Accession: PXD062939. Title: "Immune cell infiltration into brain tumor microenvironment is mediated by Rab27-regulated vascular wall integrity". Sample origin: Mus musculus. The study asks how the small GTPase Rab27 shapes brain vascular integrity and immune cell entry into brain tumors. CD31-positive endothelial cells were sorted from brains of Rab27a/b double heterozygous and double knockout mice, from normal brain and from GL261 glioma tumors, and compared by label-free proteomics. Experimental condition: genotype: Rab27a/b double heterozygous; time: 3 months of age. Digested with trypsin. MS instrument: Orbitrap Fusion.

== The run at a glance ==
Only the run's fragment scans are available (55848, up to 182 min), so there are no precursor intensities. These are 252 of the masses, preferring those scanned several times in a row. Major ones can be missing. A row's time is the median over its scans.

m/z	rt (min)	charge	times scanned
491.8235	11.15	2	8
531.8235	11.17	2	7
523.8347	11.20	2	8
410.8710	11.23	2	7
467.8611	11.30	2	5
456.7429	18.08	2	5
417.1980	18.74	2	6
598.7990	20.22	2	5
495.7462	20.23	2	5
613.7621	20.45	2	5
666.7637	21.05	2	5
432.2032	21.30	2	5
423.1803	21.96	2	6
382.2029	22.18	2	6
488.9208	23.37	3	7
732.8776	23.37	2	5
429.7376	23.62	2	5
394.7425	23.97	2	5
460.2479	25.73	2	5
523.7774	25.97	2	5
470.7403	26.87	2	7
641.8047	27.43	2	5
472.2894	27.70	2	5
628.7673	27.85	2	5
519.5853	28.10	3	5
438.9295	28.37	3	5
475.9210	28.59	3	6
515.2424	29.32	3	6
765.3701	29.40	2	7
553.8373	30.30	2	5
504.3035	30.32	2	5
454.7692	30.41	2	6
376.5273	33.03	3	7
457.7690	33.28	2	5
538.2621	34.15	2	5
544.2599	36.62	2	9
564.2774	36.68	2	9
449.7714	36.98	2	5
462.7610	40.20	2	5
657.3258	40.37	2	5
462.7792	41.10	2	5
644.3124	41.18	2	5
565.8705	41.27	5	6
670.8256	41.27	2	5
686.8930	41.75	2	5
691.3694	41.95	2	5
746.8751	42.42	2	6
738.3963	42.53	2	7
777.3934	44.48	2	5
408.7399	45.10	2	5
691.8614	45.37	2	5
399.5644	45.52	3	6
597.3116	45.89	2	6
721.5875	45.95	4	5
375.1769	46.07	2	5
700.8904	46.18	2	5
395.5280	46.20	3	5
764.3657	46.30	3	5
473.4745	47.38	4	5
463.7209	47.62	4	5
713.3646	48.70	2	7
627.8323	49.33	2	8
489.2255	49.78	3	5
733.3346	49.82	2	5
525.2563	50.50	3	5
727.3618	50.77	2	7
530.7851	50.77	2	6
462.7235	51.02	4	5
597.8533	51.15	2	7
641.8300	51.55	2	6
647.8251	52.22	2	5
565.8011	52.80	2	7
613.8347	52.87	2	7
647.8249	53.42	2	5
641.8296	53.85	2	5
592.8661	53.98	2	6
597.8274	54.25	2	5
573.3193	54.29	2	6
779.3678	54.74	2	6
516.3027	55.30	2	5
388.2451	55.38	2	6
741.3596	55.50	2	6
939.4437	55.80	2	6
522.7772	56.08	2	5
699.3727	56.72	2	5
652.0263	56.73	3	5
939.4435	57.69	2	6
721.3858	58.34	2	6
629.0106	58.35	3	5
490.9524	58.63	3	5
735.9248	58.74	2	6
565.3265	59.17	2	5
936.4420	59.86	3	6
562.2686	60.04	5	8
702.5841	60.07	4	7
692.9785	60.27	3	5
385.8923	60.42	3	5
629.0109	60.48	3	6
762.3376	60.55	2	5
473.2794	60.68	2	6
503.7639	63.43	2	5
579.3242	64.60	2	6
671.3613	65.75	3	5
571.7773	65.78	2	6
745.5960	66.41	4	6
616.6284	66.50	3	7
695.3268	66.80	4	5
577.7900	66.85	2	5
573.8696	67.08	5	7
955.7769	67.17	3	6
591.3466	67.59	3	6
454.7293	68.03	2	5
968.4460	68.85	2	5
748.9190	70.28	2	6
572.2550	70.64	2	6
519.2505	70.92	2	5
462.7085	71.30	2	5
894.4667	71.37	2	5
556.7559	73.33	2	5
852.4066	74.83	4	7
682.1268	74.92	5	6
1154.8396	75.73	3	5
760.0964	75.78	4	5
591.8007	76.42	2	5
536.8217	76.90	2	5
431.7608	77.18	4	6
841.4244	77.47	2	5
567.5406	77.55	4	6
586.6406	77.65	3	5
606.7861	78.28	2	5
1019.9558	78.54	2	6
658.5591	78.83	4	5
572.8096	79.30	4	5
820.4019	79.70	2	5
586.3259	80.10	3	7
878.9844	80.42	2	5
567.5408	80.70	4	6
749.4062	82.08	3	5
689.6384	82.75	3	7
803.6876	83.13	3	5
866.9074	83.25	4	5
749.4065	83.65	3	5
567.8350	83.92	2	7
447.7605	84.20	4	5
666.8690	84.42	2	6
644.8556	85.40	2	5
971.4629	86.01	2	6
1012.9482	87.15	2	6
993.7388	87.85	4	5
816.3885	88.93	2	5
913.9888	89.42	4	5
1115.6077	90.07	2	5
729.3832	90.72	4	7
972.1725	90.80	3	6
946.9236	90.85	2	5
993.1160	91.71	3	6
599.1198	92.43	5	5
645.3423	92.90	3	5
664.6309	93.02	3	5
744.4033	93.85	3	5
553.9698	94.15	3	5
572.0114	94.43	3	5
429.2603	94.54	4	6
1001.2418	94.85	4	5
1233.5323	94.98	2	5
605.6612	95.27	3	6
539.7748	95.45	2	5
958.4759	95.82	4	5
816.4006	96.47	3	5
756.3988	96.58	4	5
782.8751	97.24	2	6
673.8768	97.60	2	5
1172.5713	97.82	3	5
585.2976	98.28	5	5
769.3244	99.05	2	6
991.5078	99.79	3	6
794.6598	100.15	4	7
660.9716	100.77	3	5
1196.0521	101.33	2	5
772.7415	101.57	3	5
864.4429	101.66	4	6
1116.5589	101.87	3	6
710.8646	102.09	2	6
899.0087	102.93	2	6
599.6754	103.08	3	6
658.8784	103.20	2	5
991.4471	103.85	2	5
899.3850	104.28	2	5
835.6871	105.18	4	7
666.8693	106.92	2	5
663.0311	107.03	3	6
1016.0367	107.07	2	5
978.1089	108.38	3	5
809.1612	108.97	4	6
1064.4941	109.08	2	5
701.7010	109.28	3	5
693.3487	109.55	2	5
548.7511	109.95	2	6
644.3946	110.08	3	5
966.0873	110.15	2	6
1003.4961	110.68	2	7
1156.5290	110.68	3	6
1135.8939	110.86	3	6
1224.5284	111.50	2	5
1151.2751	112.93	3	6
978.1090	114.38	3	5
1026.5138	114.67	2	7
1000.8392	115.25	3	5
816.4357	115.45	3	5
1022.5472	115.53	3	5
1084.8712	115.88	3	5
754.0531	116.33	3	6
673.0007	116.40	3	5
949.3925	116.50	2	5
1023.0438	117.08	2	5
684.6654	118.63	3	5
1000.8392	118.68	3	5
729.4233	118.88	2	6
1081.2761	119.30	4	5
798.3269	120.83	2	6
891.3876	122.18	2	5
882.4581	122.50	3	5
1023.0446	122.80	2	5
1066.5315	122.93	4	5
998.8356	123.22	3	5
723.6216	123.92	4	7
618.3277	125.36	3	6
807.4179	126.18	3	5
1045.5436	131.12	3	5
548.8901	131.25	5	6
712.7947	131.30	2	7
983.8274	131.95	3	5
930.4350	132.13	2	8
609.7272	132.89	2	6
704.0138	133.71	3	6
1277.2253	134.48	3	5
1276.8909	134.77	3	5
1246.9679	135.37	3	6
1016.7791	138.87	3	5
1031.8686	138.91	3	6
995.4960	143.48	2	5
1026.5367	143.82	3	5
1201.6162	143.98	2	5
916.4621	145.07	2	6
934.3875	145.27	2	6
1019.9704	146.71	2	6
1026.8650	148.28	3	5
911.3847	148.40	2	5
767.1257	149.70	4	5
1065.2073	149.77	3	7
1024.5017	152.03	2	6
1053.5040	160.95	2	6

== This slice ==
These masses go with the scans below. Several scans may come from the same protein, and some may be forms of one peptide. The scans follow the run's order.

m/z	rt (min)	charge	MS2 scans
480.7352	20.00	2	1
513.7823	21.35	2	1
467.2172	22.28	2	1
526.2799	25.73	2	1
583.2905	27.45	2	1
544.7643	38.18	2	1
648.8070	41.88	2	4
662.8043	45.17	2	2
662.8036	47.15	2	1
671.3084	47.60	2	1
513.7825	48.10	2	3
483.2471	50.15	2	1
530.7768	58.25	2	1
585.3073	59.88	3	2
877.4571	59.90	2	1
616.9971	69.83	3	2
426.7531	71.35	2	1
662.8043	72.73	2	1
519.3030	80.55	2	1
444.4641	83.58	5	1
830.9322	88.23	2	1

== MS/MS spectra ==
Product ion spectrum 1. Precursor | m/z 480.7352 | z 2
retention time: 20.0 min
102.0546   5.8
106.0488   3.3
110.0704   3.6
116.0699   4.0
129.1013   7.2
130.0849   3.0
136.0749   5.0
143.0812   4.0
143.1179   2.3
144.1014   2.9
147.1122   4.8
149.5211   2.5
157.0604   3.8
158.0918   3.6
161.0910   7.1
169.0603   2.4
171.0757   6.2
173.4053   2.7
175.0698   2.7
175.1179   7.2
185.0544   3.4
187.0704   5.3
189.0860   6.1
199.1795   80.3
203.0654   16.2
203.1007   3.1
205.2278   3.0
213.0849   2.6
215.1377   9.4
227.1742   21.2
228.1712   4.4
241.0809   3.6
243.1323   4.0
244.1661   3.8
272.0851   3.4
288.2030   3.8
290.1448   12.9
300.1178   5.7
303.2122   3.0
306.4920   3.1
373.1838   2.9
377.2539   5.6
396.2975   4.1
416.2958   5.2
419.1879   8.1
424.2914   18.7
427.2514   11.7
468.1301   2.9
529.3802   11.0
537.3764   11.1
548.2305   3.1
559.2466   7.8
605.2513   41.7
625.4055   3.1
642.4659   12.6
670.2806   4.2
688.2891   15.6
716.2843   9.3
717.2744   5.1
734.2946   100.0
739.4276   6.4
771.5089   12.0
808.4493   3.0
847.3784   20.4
Possible sequences: {"LLEGEES[Formyl]R": 0.90}
Annotation:
y1 +R	175.1179
y2 +S[Formyl]	290.1448
y3 +E	419.1879
y4 +E	548.2305
y5 +G	605.2513
y6 +E	734.2946
y7 +L	847.3784
b2 +LL	227.1742
y1-NH3	158.0918
y6-H2O	716.2843
y6-NH3	717.2744
a2	199.1795
internal-EG-H2O	169.0603
internal-EG	187.0704
internal-LE-CO	215.1377
internal-LE	243.1323
immonium E	102.0546

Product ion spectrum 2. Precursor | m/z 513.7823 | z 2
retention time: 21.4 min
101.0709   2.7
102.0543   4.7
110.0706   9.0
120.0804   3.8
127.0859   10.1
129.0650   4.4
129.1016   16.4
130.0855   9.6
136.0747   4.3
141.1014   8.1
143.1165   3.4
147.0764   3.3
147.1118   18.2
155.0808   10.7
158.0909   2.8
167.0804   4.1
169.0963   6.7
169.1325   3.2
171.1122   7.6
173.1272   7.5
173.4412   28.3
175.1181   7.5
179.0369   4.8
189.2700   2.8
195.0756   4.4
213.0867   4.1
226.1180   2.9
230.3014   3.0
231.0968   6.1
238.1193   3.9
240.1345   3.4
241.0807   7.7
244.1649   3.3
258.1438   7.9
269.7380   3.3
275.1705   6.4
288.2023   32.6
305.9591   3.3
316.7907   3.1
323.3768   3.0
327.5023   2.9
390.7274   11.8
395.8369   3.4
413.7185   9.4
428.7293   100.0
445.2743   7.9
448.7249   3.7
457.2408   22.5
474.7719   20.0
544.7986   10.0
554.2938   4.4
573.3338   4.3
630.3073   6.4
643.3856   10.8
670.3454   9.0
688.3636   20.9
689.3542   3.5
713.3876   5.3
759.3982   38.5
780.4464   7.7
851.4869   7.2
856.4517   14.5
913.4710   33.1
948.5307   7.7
Possible sequences: {"IGPAS[Formyl]QGLQK": 0.90}
Annotation:
y1 +K	147.1118
y2 +Q	275.1705
y4 +GL	445.2743
y5 +Q	573.3338
y6 +S[Formyl]	688.3636
y7 +A	759.3982
y8 +P	856.4517
y8 2+	428.7293
y9 +G	913.4710
y9 2+	457.2408
b2 +IG	171.1122
y1-H2O	129.1016
y1-NH3	130.0855
y2-NH3	258.1438
y6-H2O	670.3454
y9-NH3 2+	448.7249
a2	143.1165
internal-GP-CO	127.0859
internal-PA-CO	141.1014
internal-GP	155.0808
internal-PA	169.0963
internal-GPA	226.1180
immonium Q	101.0709

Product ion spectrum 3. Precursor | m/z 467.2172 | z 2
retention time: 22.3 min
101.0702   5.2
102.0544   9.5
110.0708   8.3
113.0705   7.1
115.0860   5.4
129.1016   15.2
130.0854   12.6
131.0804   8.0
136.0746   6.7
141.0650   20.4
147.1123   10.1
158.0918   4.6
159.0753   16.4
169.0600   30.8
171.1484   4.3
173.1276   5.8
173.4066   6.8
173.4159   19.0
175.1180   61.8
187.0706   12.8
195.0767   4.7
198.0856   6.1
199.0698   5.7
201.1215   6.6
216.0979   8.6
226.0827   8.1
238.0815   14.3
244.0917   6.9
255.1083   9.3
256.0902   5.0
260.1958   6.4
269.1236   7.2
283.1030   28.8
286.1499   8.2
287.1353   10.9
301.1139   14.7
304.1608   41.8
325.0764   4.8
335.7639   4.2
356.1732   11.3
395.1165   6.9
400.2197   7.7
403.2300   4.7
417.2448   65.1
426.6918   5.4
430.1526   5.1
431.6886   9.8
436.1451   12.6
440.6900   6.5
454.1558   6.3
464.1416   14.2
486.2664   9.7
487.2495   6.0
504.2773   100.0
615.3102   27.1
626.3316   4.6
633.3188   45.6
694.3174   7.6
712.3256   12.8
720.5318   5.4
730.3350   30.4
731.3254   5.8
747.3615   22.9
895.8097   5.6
Possible sequences: {"[Formyl]-GTNESLER": 0.90}
Annotation:
y1 +R	175.1180
y2 +E	304.1608
y3 +L	417.2448
y4 +S	504.2773
y5 +E	633.3188
y6 +N	747.3615
b2 +[Formyl]-GT	187.0706
b3 +N	301.1139
b4 +E	430.1526
y1-NH3	158.0918
y2-H2O	286.1499
y2-NH3	287.1353
y3-NH3	400.2197
y4-H2O	486.2664
y4-NH3	487.2495
y5-H2O	615.3102
y6-NH3	730.3350
b2-H2O	169.0600
b3-H2O	283.1030
a2	159.0753
internal-SL-CO	173.1276
internal-TN-H2O	198.0856
internal-SL	201.1215
internal-TN	216.0979
internal-NE-H2O	226.0827
internal-NE	244.0917
immonium E	102.0544

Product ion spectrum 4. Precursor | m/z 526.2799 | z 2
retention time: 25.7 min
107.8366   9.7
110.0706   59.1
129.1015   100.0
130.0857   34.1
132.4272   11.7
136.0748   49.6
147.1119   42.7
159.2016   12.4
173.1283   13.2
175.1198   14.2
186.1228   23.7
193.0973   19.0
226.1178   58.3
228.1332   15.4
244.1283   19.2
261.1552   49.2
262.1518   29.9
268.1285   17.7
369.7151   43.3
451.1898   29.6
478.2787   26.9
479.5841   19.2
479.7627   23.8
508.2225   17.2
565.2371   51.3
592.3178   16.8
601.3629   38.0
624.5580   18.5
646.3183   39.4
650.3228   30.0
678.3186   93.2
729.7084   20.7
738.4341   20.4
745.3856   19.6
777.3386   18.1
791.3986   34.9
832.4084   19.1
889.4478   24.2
Possible sequences: {"[Formyl]-EGVHGGLINK": 0.80, "something unlisted": 0.20}
Annotation:
y1 +K	147.1119
y2 +N	261.1552
y6	601.3629
y7 +H	738.4341
y7 2+	369.7151
b4	451.1898
b5 +G	508.2225
b6 +G	565.2371
b7 +L	678.3186
b8 +I	791.3986
y1-H2O	129.1015
y1-NH3	130.0857
y2-NH3	244.1283
a7	650.3228
internal-IN	228.1332
immonium H	110.0706

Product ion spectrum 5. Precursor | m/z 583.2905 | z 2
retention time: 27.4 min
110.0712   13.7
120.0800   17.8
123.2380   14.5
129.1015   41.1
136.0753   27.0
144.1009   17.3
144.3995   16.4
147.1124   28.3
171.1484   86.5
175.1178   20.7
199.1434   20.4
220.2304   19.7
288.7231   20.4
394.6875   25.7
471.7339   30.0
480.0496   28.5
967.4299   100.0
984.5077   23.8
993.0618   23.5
Possible sequences: unknown

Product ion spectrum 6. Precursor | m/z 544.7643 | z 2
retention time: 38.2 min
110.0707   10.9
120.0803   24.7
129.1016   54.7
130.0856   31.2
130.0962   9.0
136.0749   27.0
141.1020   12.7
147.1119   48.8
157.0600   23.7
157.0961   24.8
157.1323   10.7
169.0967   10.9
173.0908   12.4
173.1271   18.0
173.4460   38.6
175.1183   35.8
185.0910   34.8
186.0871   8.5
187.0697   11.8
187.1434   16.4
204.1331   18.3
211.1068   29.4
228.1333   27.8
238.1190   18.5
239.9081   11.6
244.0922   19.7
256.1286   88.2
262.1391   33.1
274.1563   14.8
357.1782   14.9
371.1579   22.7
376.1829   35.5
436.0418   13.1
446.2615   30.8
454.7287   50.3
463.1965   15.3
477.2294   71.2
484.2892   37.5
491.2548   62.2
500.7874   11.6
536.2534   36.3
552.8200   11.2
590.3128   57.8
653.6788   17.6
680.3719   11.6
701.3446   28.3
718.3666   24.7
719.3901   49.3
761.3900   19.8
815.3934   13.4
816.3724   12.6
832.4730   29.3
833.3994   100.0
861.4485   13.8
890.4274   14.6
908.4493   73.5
Possible sequences: {"[Formyl]-QVDQLTNDK": 0.90}
Annotation:
y1 +K	147.1119
y2 +D	262.1391
y3 +N	376.1829
y4 +T	477.2294
y5 +L	590.3128
y6 +Q	718.3666
y7 +D	833.3994
b1 +[Formyl]-Q	157.0600
b2 +V	256.1286
b3 +D	371.1579
y1-H2O	129.1016
y1-NH3	130.0856
y6-NH3	701.3446
y7-H2O	815.3934
y7-NH3	816.3724
b2-H2O	238.1190
a2	228.1333
parent-NH3 2+	536.2534
internal-DQ	244.0922
internal-DQL	357.1782

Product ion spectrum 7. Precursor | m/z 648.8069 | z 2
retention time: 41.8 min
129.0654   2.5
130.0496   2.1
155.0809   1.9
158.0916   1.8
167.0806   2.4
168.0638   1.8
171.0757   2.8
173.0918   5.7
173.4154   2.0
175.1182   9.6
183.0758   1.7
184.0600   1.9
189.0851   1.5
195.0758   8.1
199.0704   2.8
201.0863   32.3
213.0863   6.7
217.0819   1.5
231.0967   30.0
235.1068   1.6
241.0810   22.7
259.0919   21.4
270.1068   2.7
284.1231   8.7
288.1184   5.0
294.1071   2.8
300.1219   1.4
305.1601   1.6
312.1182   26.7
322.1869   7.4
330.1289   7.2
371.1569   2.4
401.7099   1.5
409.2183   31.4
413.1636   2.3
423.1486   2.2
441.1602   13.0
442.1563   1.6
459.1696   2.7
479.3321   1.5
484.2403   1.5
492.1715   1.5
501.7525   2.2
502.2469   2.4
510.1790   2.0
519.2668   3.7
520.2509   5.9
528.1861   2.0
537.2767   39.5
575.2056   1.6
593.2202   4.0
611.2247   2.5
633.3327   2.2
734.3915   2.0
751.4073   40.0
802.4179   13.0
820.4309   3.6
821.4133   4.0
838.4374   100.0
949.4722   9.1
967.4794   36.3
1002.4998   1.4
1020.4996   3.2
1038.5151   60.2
Possible sequences: {"EEAESTLQSFR": 0.99}
Annotation:
y1 +R	175.1182
y2 +F	322.1869
y3 +S	409.2183
y4 +Q	537.2767
y6 +TL	751.4073
y7 +S	838.4374
y8 +E	967.4794
y8 2+	484.2403
y9 +A	1038.5151
b2 +EE	259.0919
b3 +A	330.1289
b4 +E	459.1696
y1-NH3	158.0916
y2-NH3	305.1601
y4-H2O	519.2668
y4-NH3	520.2509
y5-NH3	633.3327
y7-H2O	820.4309
y7-NH3	821.4133
y8-H2O	949.4722
y9-H2O	1020.4996
b2-H2O	241.0810
b3-H2O	312.1182
b4-H2O	441.1602
b5-H2O	528.1861
a2	231.0967
internal-ST-H2O	171.0757
internal-EA-CO	173.0918
internal-EA-H2O	183.0758
internal-ST	189.0851
internal-ES-H2O	199.0704
internal-EA	201.0863
internal-ES	217.0819
internal-SF	235.1068
internal-AES-H2O	270.1068
internal-AES	288.1184

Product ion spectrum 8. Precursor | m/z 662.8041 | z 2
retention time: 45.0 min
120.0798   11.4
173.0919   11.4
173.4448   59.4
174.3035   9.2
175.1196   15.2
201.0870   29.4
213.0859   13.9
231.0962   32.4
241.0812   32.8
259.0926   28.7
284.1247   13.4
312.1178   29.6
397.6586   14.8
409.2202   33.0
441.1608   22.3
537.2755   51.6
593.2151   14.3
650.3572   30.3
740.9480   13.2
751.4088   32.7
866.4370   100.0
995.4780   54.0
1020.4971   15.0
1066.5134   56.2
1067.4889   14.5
Relative to scan 7, the neutral mass is about 27.99 Da heavier. Shared peaks include scan 7's b2, y1, y3, y4 and y6. Shifted by that mass: that scan's y7 to 866.4370, y8 to 995.4780, y9 to 1066.5134.
Possible sequences: {"EEAES[Formyl]TLQSFR": 0.90}
Annotation:
y1 +R	175.1196
y3 +SF	409.2202
y4 +Q	537.2755
y5 +L	650.3572
y6 +T	751.4088
y7 +S[Formyl]	866.4370
y8 +E	995.4780
y9 +A	1066.5134
b2 +EE	259.0926
b2-H2O	241.0812
b3-H2O	312.1178
b4-H2O	441.1608
a2	231.0962
internal-EA-CO	173.0919
internal-EA	201.0870
immonium F	120.0798

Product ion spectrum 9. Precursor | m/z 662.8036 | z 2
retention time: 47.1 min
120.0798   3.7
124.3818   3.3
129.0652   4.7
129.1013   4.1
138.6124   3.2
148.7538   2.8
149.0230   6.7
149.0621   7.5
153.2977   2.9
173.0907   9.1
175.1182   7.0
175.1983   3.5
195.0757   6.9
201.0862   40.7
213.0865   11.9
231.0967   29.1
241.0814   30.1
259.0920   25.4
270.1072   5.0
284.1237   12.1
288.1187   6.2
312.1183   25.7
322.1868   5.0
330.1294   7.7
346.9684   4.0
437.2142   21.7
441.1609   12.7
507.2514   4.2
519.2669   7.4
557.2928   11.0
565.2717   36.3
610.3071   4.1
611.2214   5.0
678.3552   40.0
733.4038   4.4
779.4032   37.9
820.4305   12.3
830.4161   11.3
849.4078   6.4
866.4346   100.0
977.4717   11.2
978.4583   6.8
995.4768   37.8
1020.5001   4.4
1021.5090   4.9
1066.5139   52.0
The same precursor as scan 8, but 2 min later. A modification may sit on another residue here, which would move the fragments between the two sites. Recurring here: that scan's b2, y1, y7, y8 and y9.
Possible sequences: {"EEAESTLQS[Formyl]FR": 0.90}
Annotation:
y1 +R	175.1182
y2 +F	322.1868
y3 +S[Formyl]	437.2142
y4 +Q	565.2717
y5 +L	678.3552
y6 +T	779.4032
y7 +S	866.4346
y8 +E	995.4768
y9 +A	1066.5139
b2 +EE	259.0920
b3 +A	330.1294
y7-NH3	849.4078
y8-H2O	977.4717
y8-NH3	978.4583
b2-H2O	241.0814
b3-H2O	312.1183
b4-H2O	441.1609
a2	231.0967
internal-EA-CO	173.0907
internal-EA	201.0862
internal-AES-H2O	270.1072
internal-AES	288.1187
immonium F	120.0798

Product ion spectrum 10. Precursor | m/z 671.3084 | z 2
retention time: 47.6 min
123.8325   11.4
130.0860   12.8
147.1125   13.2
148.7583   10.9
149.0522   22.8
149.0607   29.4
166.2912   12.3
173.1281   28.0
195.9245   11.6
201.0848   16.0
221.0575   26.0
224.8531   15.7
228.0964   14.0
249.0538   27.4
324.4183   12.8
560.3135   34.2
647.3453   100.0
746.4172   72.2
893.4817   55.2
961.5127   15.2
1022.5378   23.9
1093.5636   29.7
Possible sequences: {"SC[+58.0055]AEFVSGSQLR": 0.90}
Annotation:
y5	560.3135
y6 +S	647.3453
y7 +V	746.4172
y8 +F	893.4817
y9 +E	1022.5378
y10 +A	1093.5636
b2 +SC[+58.0055]	249.0538
a2	221.0575
internal-AE	201.0848

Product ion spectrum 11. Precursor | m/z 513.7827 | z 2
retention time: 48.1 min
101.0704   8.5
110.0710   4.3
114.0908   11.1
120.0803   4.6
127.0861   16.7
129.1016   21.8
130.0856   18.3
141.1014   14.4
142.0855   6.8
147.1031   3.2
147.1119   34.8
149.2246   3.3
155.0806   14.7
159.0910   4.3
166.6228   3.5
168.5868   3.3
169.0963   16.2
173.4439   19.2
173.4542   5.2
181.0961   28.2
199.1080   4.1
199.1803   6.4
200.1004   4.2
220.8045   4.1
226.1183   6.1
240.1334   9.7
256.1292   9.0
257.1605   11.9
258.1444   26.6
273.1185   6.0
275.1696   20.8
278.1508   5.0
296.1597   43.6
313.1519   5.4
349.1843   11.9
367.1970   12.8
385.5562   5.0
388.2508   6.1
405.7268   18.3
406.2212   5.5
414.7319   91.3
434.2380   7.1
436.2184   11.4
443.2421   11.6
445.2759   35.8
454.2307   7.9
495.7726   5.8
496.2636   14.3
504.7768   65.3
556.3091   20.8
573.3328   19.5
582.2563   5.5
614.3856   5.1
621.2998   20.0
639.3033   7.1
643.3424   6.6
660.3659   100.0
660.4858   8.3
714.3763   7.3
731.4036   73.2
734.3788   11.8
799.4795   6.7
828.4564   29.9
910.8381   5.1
The same precursor as scan 2, but 27 min later. A modification may sit on another residue here, which would move the fragments between the two sites. Recurring here: scan 2's y1, y2, y4 and y5.
Possible sequences: {"[Formyl]-IGPASQGLQK": 0.90}
Annotation:
y1 +K	147.1119
y2 +Q	275.1696
y3 +L	388.2508
y4 +G	445.2759
y5 +Q	573.3328
y6 +S	660.3659
y7 +A	731.4036
y8 +P	828.4564
y8 2+	414.7319
y9 2+ +G	443.2421
b1 +[Formyl]-I	142.0855
b2 +G	199.1080
b3 +P	296.1597
b4 +A	367.1970
b5 +S	454.2307
b7 +QG	639.3033
y1-H2O	129.1016
y1-NH3	130.0856
y2-H2O	257.1605
y2-NH3	258.1444
y5-NH3	556.3091
y6-NH3	643.3424
y7-NH3	714.3763
y8-H2O 2+	405.7268
y8-NH3 2+	406.2212
y9-H2O 2+	434.2380
b2-H2O	181.0961
b3-H2O	278.1508
b4-H2O	349.1843
b5-H2O	436.2184
b7-H2O	621.2998
b8-H2O	734.3788
a1	114.0908
parent-H2O 2+	504.7768
internal-GP-CO	127.0861
internal-PA-CO	141.1014
internal-GP	155.0806
internal-PA	169.0963
internal-GPA	226.1183
internal-PAS	256.1292
internal-SQG	273.1185
internal-GPAS	313.1519
immonium Q	101.0704

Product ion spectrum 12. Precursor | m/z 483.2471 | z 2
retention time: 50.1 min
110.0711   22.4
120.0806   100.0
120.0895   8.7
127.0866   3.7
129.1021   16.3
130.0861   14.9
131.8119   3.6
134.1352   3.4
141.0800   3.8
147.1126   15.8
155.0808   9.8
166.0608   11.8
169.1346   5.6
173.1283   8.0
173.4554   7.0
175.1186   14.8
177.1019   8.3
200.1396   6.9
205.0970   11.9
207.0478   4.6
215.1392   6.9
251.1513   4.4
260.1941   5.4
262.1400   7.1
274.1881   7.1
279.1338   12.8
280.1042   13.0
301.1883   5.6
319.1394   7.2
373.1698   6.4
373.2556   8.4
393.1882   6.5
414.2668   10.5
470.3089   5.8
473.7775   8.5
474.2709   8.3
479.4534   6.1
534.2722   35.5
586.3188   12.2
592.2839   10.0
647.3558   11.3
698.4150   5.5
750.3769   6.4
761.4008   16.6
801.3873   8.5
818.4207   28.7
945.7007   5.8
Possible sequences: {"FGNIC[+58.0055]VVR": 0.90}
Annotation:
y1 +R	175.1186
y2 +V	274.1881
y3 +V	373.2556
y4 +C[+58.0055]	534.2722
y5 +I	647.3558
y6 +N	761.4008
y7 +G	818.4207
b2 +FG	205.0970
b3 +N	319.1394
y7-NH3	801.3873
a2	177.1019
immonium F	120.0806

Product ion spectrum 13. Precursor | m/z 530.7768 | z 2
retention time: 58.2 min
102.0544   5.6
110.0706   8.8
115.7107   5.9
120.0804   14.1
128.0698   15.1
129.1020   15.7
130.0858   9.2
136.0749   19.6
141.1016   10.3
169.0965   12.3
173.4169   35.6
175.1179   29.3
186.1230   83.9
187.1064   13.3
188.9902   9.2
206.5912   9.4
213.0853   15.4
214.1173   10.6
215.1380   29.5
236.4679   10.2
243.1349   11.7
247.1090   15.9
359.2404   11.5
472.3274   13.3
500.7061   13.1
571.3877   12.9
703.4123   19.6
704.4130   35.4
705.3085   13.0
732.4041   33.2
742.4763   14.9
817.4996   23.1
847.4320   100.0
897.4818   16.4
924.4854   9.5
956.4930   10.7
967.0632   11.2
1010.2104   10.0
Possible sequences: {"NVDC[+58.0055]VLLAR": 0.90}
Annotation:
y1 +R	175.1179
y3 +LA	359.2404
y4 +L	472.3274
y5 +V	571.3877
y6 +C[+58.0055]	732.4041
y7 +D	847.4320
b2 +NV	214.1173
a2	186.1230

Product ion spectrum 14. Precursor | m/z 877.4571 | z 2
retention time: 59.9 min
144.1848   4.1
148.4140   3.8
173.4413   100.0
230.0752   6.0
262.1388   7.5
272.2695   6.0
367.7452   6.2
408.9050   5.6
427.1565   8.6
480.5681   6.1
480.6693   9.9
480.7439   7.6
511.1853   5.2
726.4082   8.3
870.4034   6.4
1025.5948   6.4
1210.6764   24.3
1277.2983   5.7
Possible sequences: {"DNSQVNAVTVHTLLDK": 0.90}
Annotation:
y2 +DK	262.1388
y6	726.4082
y9 +VTV	1025.5948
y11 +NA	1210.6764
b2 +DN	230.0752
b4-H2O	427.1565

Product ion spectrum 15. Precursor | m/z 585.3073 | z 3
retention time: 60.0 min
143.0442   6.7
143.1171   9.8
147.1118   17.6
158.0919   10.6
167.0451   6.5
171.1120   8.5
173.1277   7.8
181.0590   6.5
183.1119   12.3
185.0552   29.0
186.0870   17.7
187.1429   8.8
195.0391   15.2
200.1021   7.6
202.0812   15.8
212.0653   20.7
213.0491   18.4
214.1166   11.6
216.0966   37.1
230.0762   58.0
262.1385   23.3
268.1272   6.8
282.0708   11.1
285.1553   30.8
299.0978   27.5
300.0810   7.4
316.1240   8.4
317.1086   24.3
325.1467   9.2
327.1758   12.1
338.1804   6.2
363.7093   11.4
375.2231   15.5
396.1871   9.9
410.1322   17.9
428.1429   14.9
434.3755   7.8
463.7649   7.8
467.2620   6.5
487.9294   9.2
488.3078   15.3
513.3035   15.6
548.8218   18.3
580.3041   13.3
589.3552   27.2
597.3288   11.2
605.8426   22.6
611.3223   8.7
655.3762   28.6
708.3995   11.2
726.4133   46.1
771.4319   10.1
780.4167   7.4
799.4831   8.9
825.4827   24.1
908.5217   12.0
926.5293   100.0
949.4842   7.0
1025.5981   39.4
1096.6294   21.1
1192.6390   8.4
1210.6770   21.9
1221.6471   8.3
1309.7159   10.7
The same neutral mass as scan 14, at another charge and at about the same time. Recurring here: scan 14's b2, y2, y6, y9 and y11.
Possible sequences: {"DNSQVNAVTVHTLLDK": 0.99}
Annotation:
y1 +K	147.1118
y2 +D	262.1385
y3 +L	375.2231
y4 +L	488.3078
y5 +T	589.3552
y6 +H	726.4133
y6 2+	363.7093
y7 +V	825.4827
y8 +T	926.5293
y8 2+	463.7649
y9 +V	1025.5981
y9 2+	513.3035
y10 +A	1096.6294
y10 2+	548.8218
y11 +N	1210.6770
y11 2+	605.8426
y12 2+ +V	655.3762
b2 +DN	230.0762
b3 +S	317.1086
y6-H2O	708.3995
y8-H2O	908.5217
y11-NH3 2+	597.3288
b2-H2O	212.0653
b2-NH3	213.0491
b3-H2O	299.0978
b3-NH3	300.0810
b4-NH3	428.1429
a2	202.0812
internal-AV-CO	143.1171
internal-NA-CO	158.0919
internal-AV	171.1120
internal-NA	186.0870
internal-VN	214.1166
internal-SQ	216.0966
internal-VNA	285.1553
internal-TVH	338.1804

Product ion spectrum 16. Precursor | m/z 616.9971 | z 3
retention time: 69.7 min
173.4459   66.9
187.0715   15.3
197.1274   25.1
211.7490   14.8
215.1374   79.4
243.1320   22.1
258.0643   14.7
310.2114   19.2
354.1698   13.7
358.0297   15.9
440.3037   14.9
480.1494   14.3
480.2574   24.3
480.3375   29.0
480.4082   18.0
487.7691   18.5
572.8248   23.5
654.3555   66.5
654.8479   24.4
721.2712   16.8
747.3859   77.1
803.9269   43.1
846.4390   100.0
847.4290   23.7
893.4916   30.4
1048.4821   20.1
Possible sequences: {"ELLGEYGLKPQC[+58.0055]TVIK": 0.90}
Annotation:
y7	846.4390
y8 2+ +K	487.7691
y10 2+ +GL	572.8248
y11 2+ +Y	654.3555
y13 2+ +GE	747.3859
y14 2+ +L	803.9269
b2 +EL	243.1320
a2	215.1374
internal-GE	187.0715

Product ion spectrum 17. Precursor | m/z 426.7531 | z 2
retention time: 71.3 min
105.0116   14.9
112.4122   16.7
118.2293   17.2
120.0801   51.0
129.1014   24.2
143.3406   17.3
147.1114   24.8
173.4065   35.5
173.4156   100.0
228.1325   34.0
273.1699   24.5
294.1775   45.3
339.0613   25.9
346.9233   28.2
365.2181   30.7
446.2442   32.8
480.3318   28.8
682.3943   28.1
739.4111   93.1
Possible sequences: {"IGGIFAFK": 0.95}
Annotation:
y1 +K	147.1114
y2 +F	294.1775
y3 +A	365.2181
y6 +GIF	682.3943
y7 +G	739.4111
b3 +IGG	228.1325
y1-H2O	129.1014
immonium F	120.0801

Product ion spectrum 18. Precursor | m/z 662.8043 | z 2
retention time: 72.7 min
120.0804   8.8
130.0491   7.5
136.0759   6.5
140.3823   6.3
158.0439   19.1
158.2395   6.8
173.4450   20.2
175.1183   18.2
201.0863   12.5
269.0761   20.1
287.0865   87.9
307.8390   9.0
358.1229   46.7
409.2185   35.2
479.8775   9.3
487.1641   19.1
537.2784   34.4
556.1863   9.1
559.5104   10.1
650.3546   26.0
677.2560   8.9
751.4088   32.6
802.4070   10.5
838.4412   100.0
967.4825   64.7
Same precursor as scan 8, but 28 min later. A modification may sit on another residue here, which would move the fragments between the two sites. Shared peaks include that scan's y1, y3, y4, y5 and y6.
Possible sequences: {"[Formyl]-EEAESTLQSFR": 0.90}
Annotation:
y1 +R	175.1183
y3 +SF	409.2185
y4 +Q	537.2784
y5 +L	650.3546
y6 +T	751.4088
y7 +S	838.4412
y8 +E	967.4825
b1 +[Formyl]-E	158.0439
b2 +E	287.0865
b3 +A	358.1229
b4 +E	487.1641
b2-H2O	269.0761
b5-H2O	556.1863
a1	130.0491
internal-EA	201.0863
immonium F	120.0804

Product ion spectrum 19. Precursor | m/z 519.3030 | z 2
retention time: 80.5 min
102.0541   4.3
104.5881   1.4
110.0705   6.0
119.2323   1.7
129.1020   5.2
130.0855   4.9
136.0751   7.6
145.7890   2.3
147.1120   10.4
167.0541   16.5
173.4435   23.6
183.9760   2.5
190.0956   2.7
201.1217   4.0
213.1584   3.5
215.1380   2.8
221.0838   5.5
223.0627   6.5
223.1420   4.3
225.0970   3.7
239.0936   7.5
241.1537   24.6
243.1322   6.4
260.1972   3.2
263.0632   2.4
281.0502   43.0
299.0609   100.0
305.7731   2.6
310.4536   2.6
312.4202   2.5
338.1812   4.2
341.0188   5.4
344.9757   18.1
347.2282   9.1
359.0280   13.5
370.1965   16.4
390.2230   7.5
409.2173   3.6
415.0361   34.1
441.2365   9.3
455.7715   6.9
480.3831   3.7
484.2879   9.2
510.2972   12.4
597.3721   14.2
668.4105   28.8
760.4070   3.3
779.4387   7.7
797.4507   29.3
Possible sequences: {"[Formyl]-VLEALHSIK": 0.85, "something unlisted": 0.15}
Annotation:
y1 +K	147.1120
y2 +I	260.1972
y3 +S	347.2282
y4 +H	484.2879
y5 +L	597.3721
y6 +A	668.4105
y7 +E	797.4507
y8 2+ +L	455.7715
b2 +[Formyl]-VL	241.1537
b3 +E	370.1965
b4 +A	441.2365
y1-H2O	129.1020
y1-NH3	130.0855
y7-H2O	779.4387
y7-H2O 2+	390.2230
b2-H2O	223.1420
b7-H2O	760.4070
a2	213.1584
parent-H2O 2+	510.2972
internal-LHS	338.1812
internal-ALHS	409.2173
immonium E	102.0541
immonium H	110.0705

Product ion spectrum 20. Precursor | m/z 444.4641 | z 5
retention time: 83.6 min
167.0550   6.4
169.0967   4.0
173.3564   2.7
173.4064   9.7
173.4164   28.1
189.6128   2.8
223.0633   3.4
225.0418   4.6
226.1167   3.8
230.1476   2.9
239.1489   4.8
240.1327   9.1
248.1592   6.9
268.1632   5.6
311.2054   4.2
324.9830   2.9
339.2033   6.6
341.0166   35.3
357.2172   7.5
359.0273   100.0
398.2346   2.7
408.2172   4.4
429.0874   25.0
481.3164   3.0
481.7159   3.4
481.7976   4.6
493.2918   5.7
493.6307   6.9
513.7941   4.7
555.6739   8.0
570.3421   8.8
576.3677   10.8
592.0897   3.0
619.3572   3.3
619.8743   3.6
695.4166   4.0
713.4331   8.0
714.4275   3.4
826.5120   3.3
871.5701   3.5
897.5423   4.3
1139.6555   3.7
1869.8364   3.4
Possible sequences: {"IGPASQGLQKVLEALHSIKTK": 0.99}
Annotation:
y2 +TK	248.1592
y5 +SIK	576.3677
y6 +H	713.4331
y6 2+	357.2172
y7 +L	826.5120
y8 +A	897.5423
y9 2+ +E	513.7941
y10 +L	1139.6555
y10 2+	570.3421
y11 2+ +V	619.8743
y15 3+	555.6739
b3 +IGP	268.1632
b4 +A	339.2033
y2-H2O	230.1476
y6-H2O	695.4166
b5-H2O	408.2172
a4	311.2054
internal-GPA	226.1167

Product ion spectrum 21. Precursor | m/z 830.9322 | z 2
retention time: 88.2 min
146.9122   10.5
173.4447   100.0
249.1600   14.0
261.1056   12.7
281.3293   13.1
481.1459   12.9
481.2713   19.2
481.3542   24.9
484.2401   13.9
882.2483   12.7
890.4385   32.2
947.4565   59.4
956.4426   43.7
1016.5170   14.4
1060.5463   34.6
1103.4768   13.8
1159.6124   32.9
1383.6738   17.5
Possible sequences: {"SVTDVVIGPLC[+58.0055]TSVGR": 0.90}
Annotation:
y8	890.4385
y9 +G	947.4565
y10 +I	1060.5463
y11 +V	1159.6124
b5-H2O	484.2401

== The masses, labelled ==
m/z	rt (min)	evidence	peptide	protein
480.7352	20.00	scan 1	LLEGEES[Formyl]R	Vim (or a close relative)
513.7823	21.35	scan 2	IGPAS[Formyl]QGLQK	Ca2
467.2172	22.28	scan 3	[Formyl]-GTNESLER	Vim (or a close relative)
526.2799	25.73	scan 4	[Formyl]-EGVHGGLINK (uncertain)	Pfn1, if the peptide is right
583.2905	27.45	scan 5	unlabelled	-
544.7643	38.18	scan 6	[Formyl]-QVDQLTNDK	Vim
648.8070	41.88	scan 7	EEAESTLQSFR	Vim
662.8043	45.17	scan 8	EEAES[Formyl]TLQSFR	Vim
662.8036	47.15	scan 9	EEAESTLQS[Formyl]FR	Vim
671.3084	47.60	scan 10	SC[+58.0055]AEFVSGSQLR	Atp5pd
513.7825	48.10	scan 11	[Formyl]-IGPASQGLQK	Ca2
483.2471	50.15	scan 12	FGNIC[+58.0055]VVR	Sf3b3
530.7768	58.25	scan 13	NVDC[+58.0055]VLLAR	Mtap
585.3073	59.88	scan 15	DNSQVNAVTVHTLLDK	Cavin2
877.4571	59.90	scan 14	DNSQVNAVTVHTLLDK	Cavin2
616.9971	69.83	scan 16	ELLGEYGLKPQC[+58.0055]TVIK	Isg15
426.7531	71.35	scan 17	IGGIFAFK	Scp2
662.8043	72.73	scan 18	[Formyl]-EEAESTLQSFR	Vim
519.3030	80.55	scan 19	[Formyl]-VLEALHSIK	Ca2
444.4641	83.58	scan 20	IGPASQGLQKVLEALHSIKTK	Ca2
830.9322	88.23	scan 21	SVTDVVIGPLC[+58.0055]TSVGR	Cav2

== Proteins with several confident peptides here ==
- Scans 1, 3, 6, 7, 8, 9 and 18: 4 peptides of Vimentin (Vim, P20152). These scans cover residues 160-168, 197-207, 335-342 and 403-410 of its 466 residues. 2 of the peptides could also come from a close relative.
- Scans 2, 11, 19 and 20: 3 peptides of Carbonic anhydrase 2 (Ca2, P00920). These scans cover residues 149-169 of its 260 residues.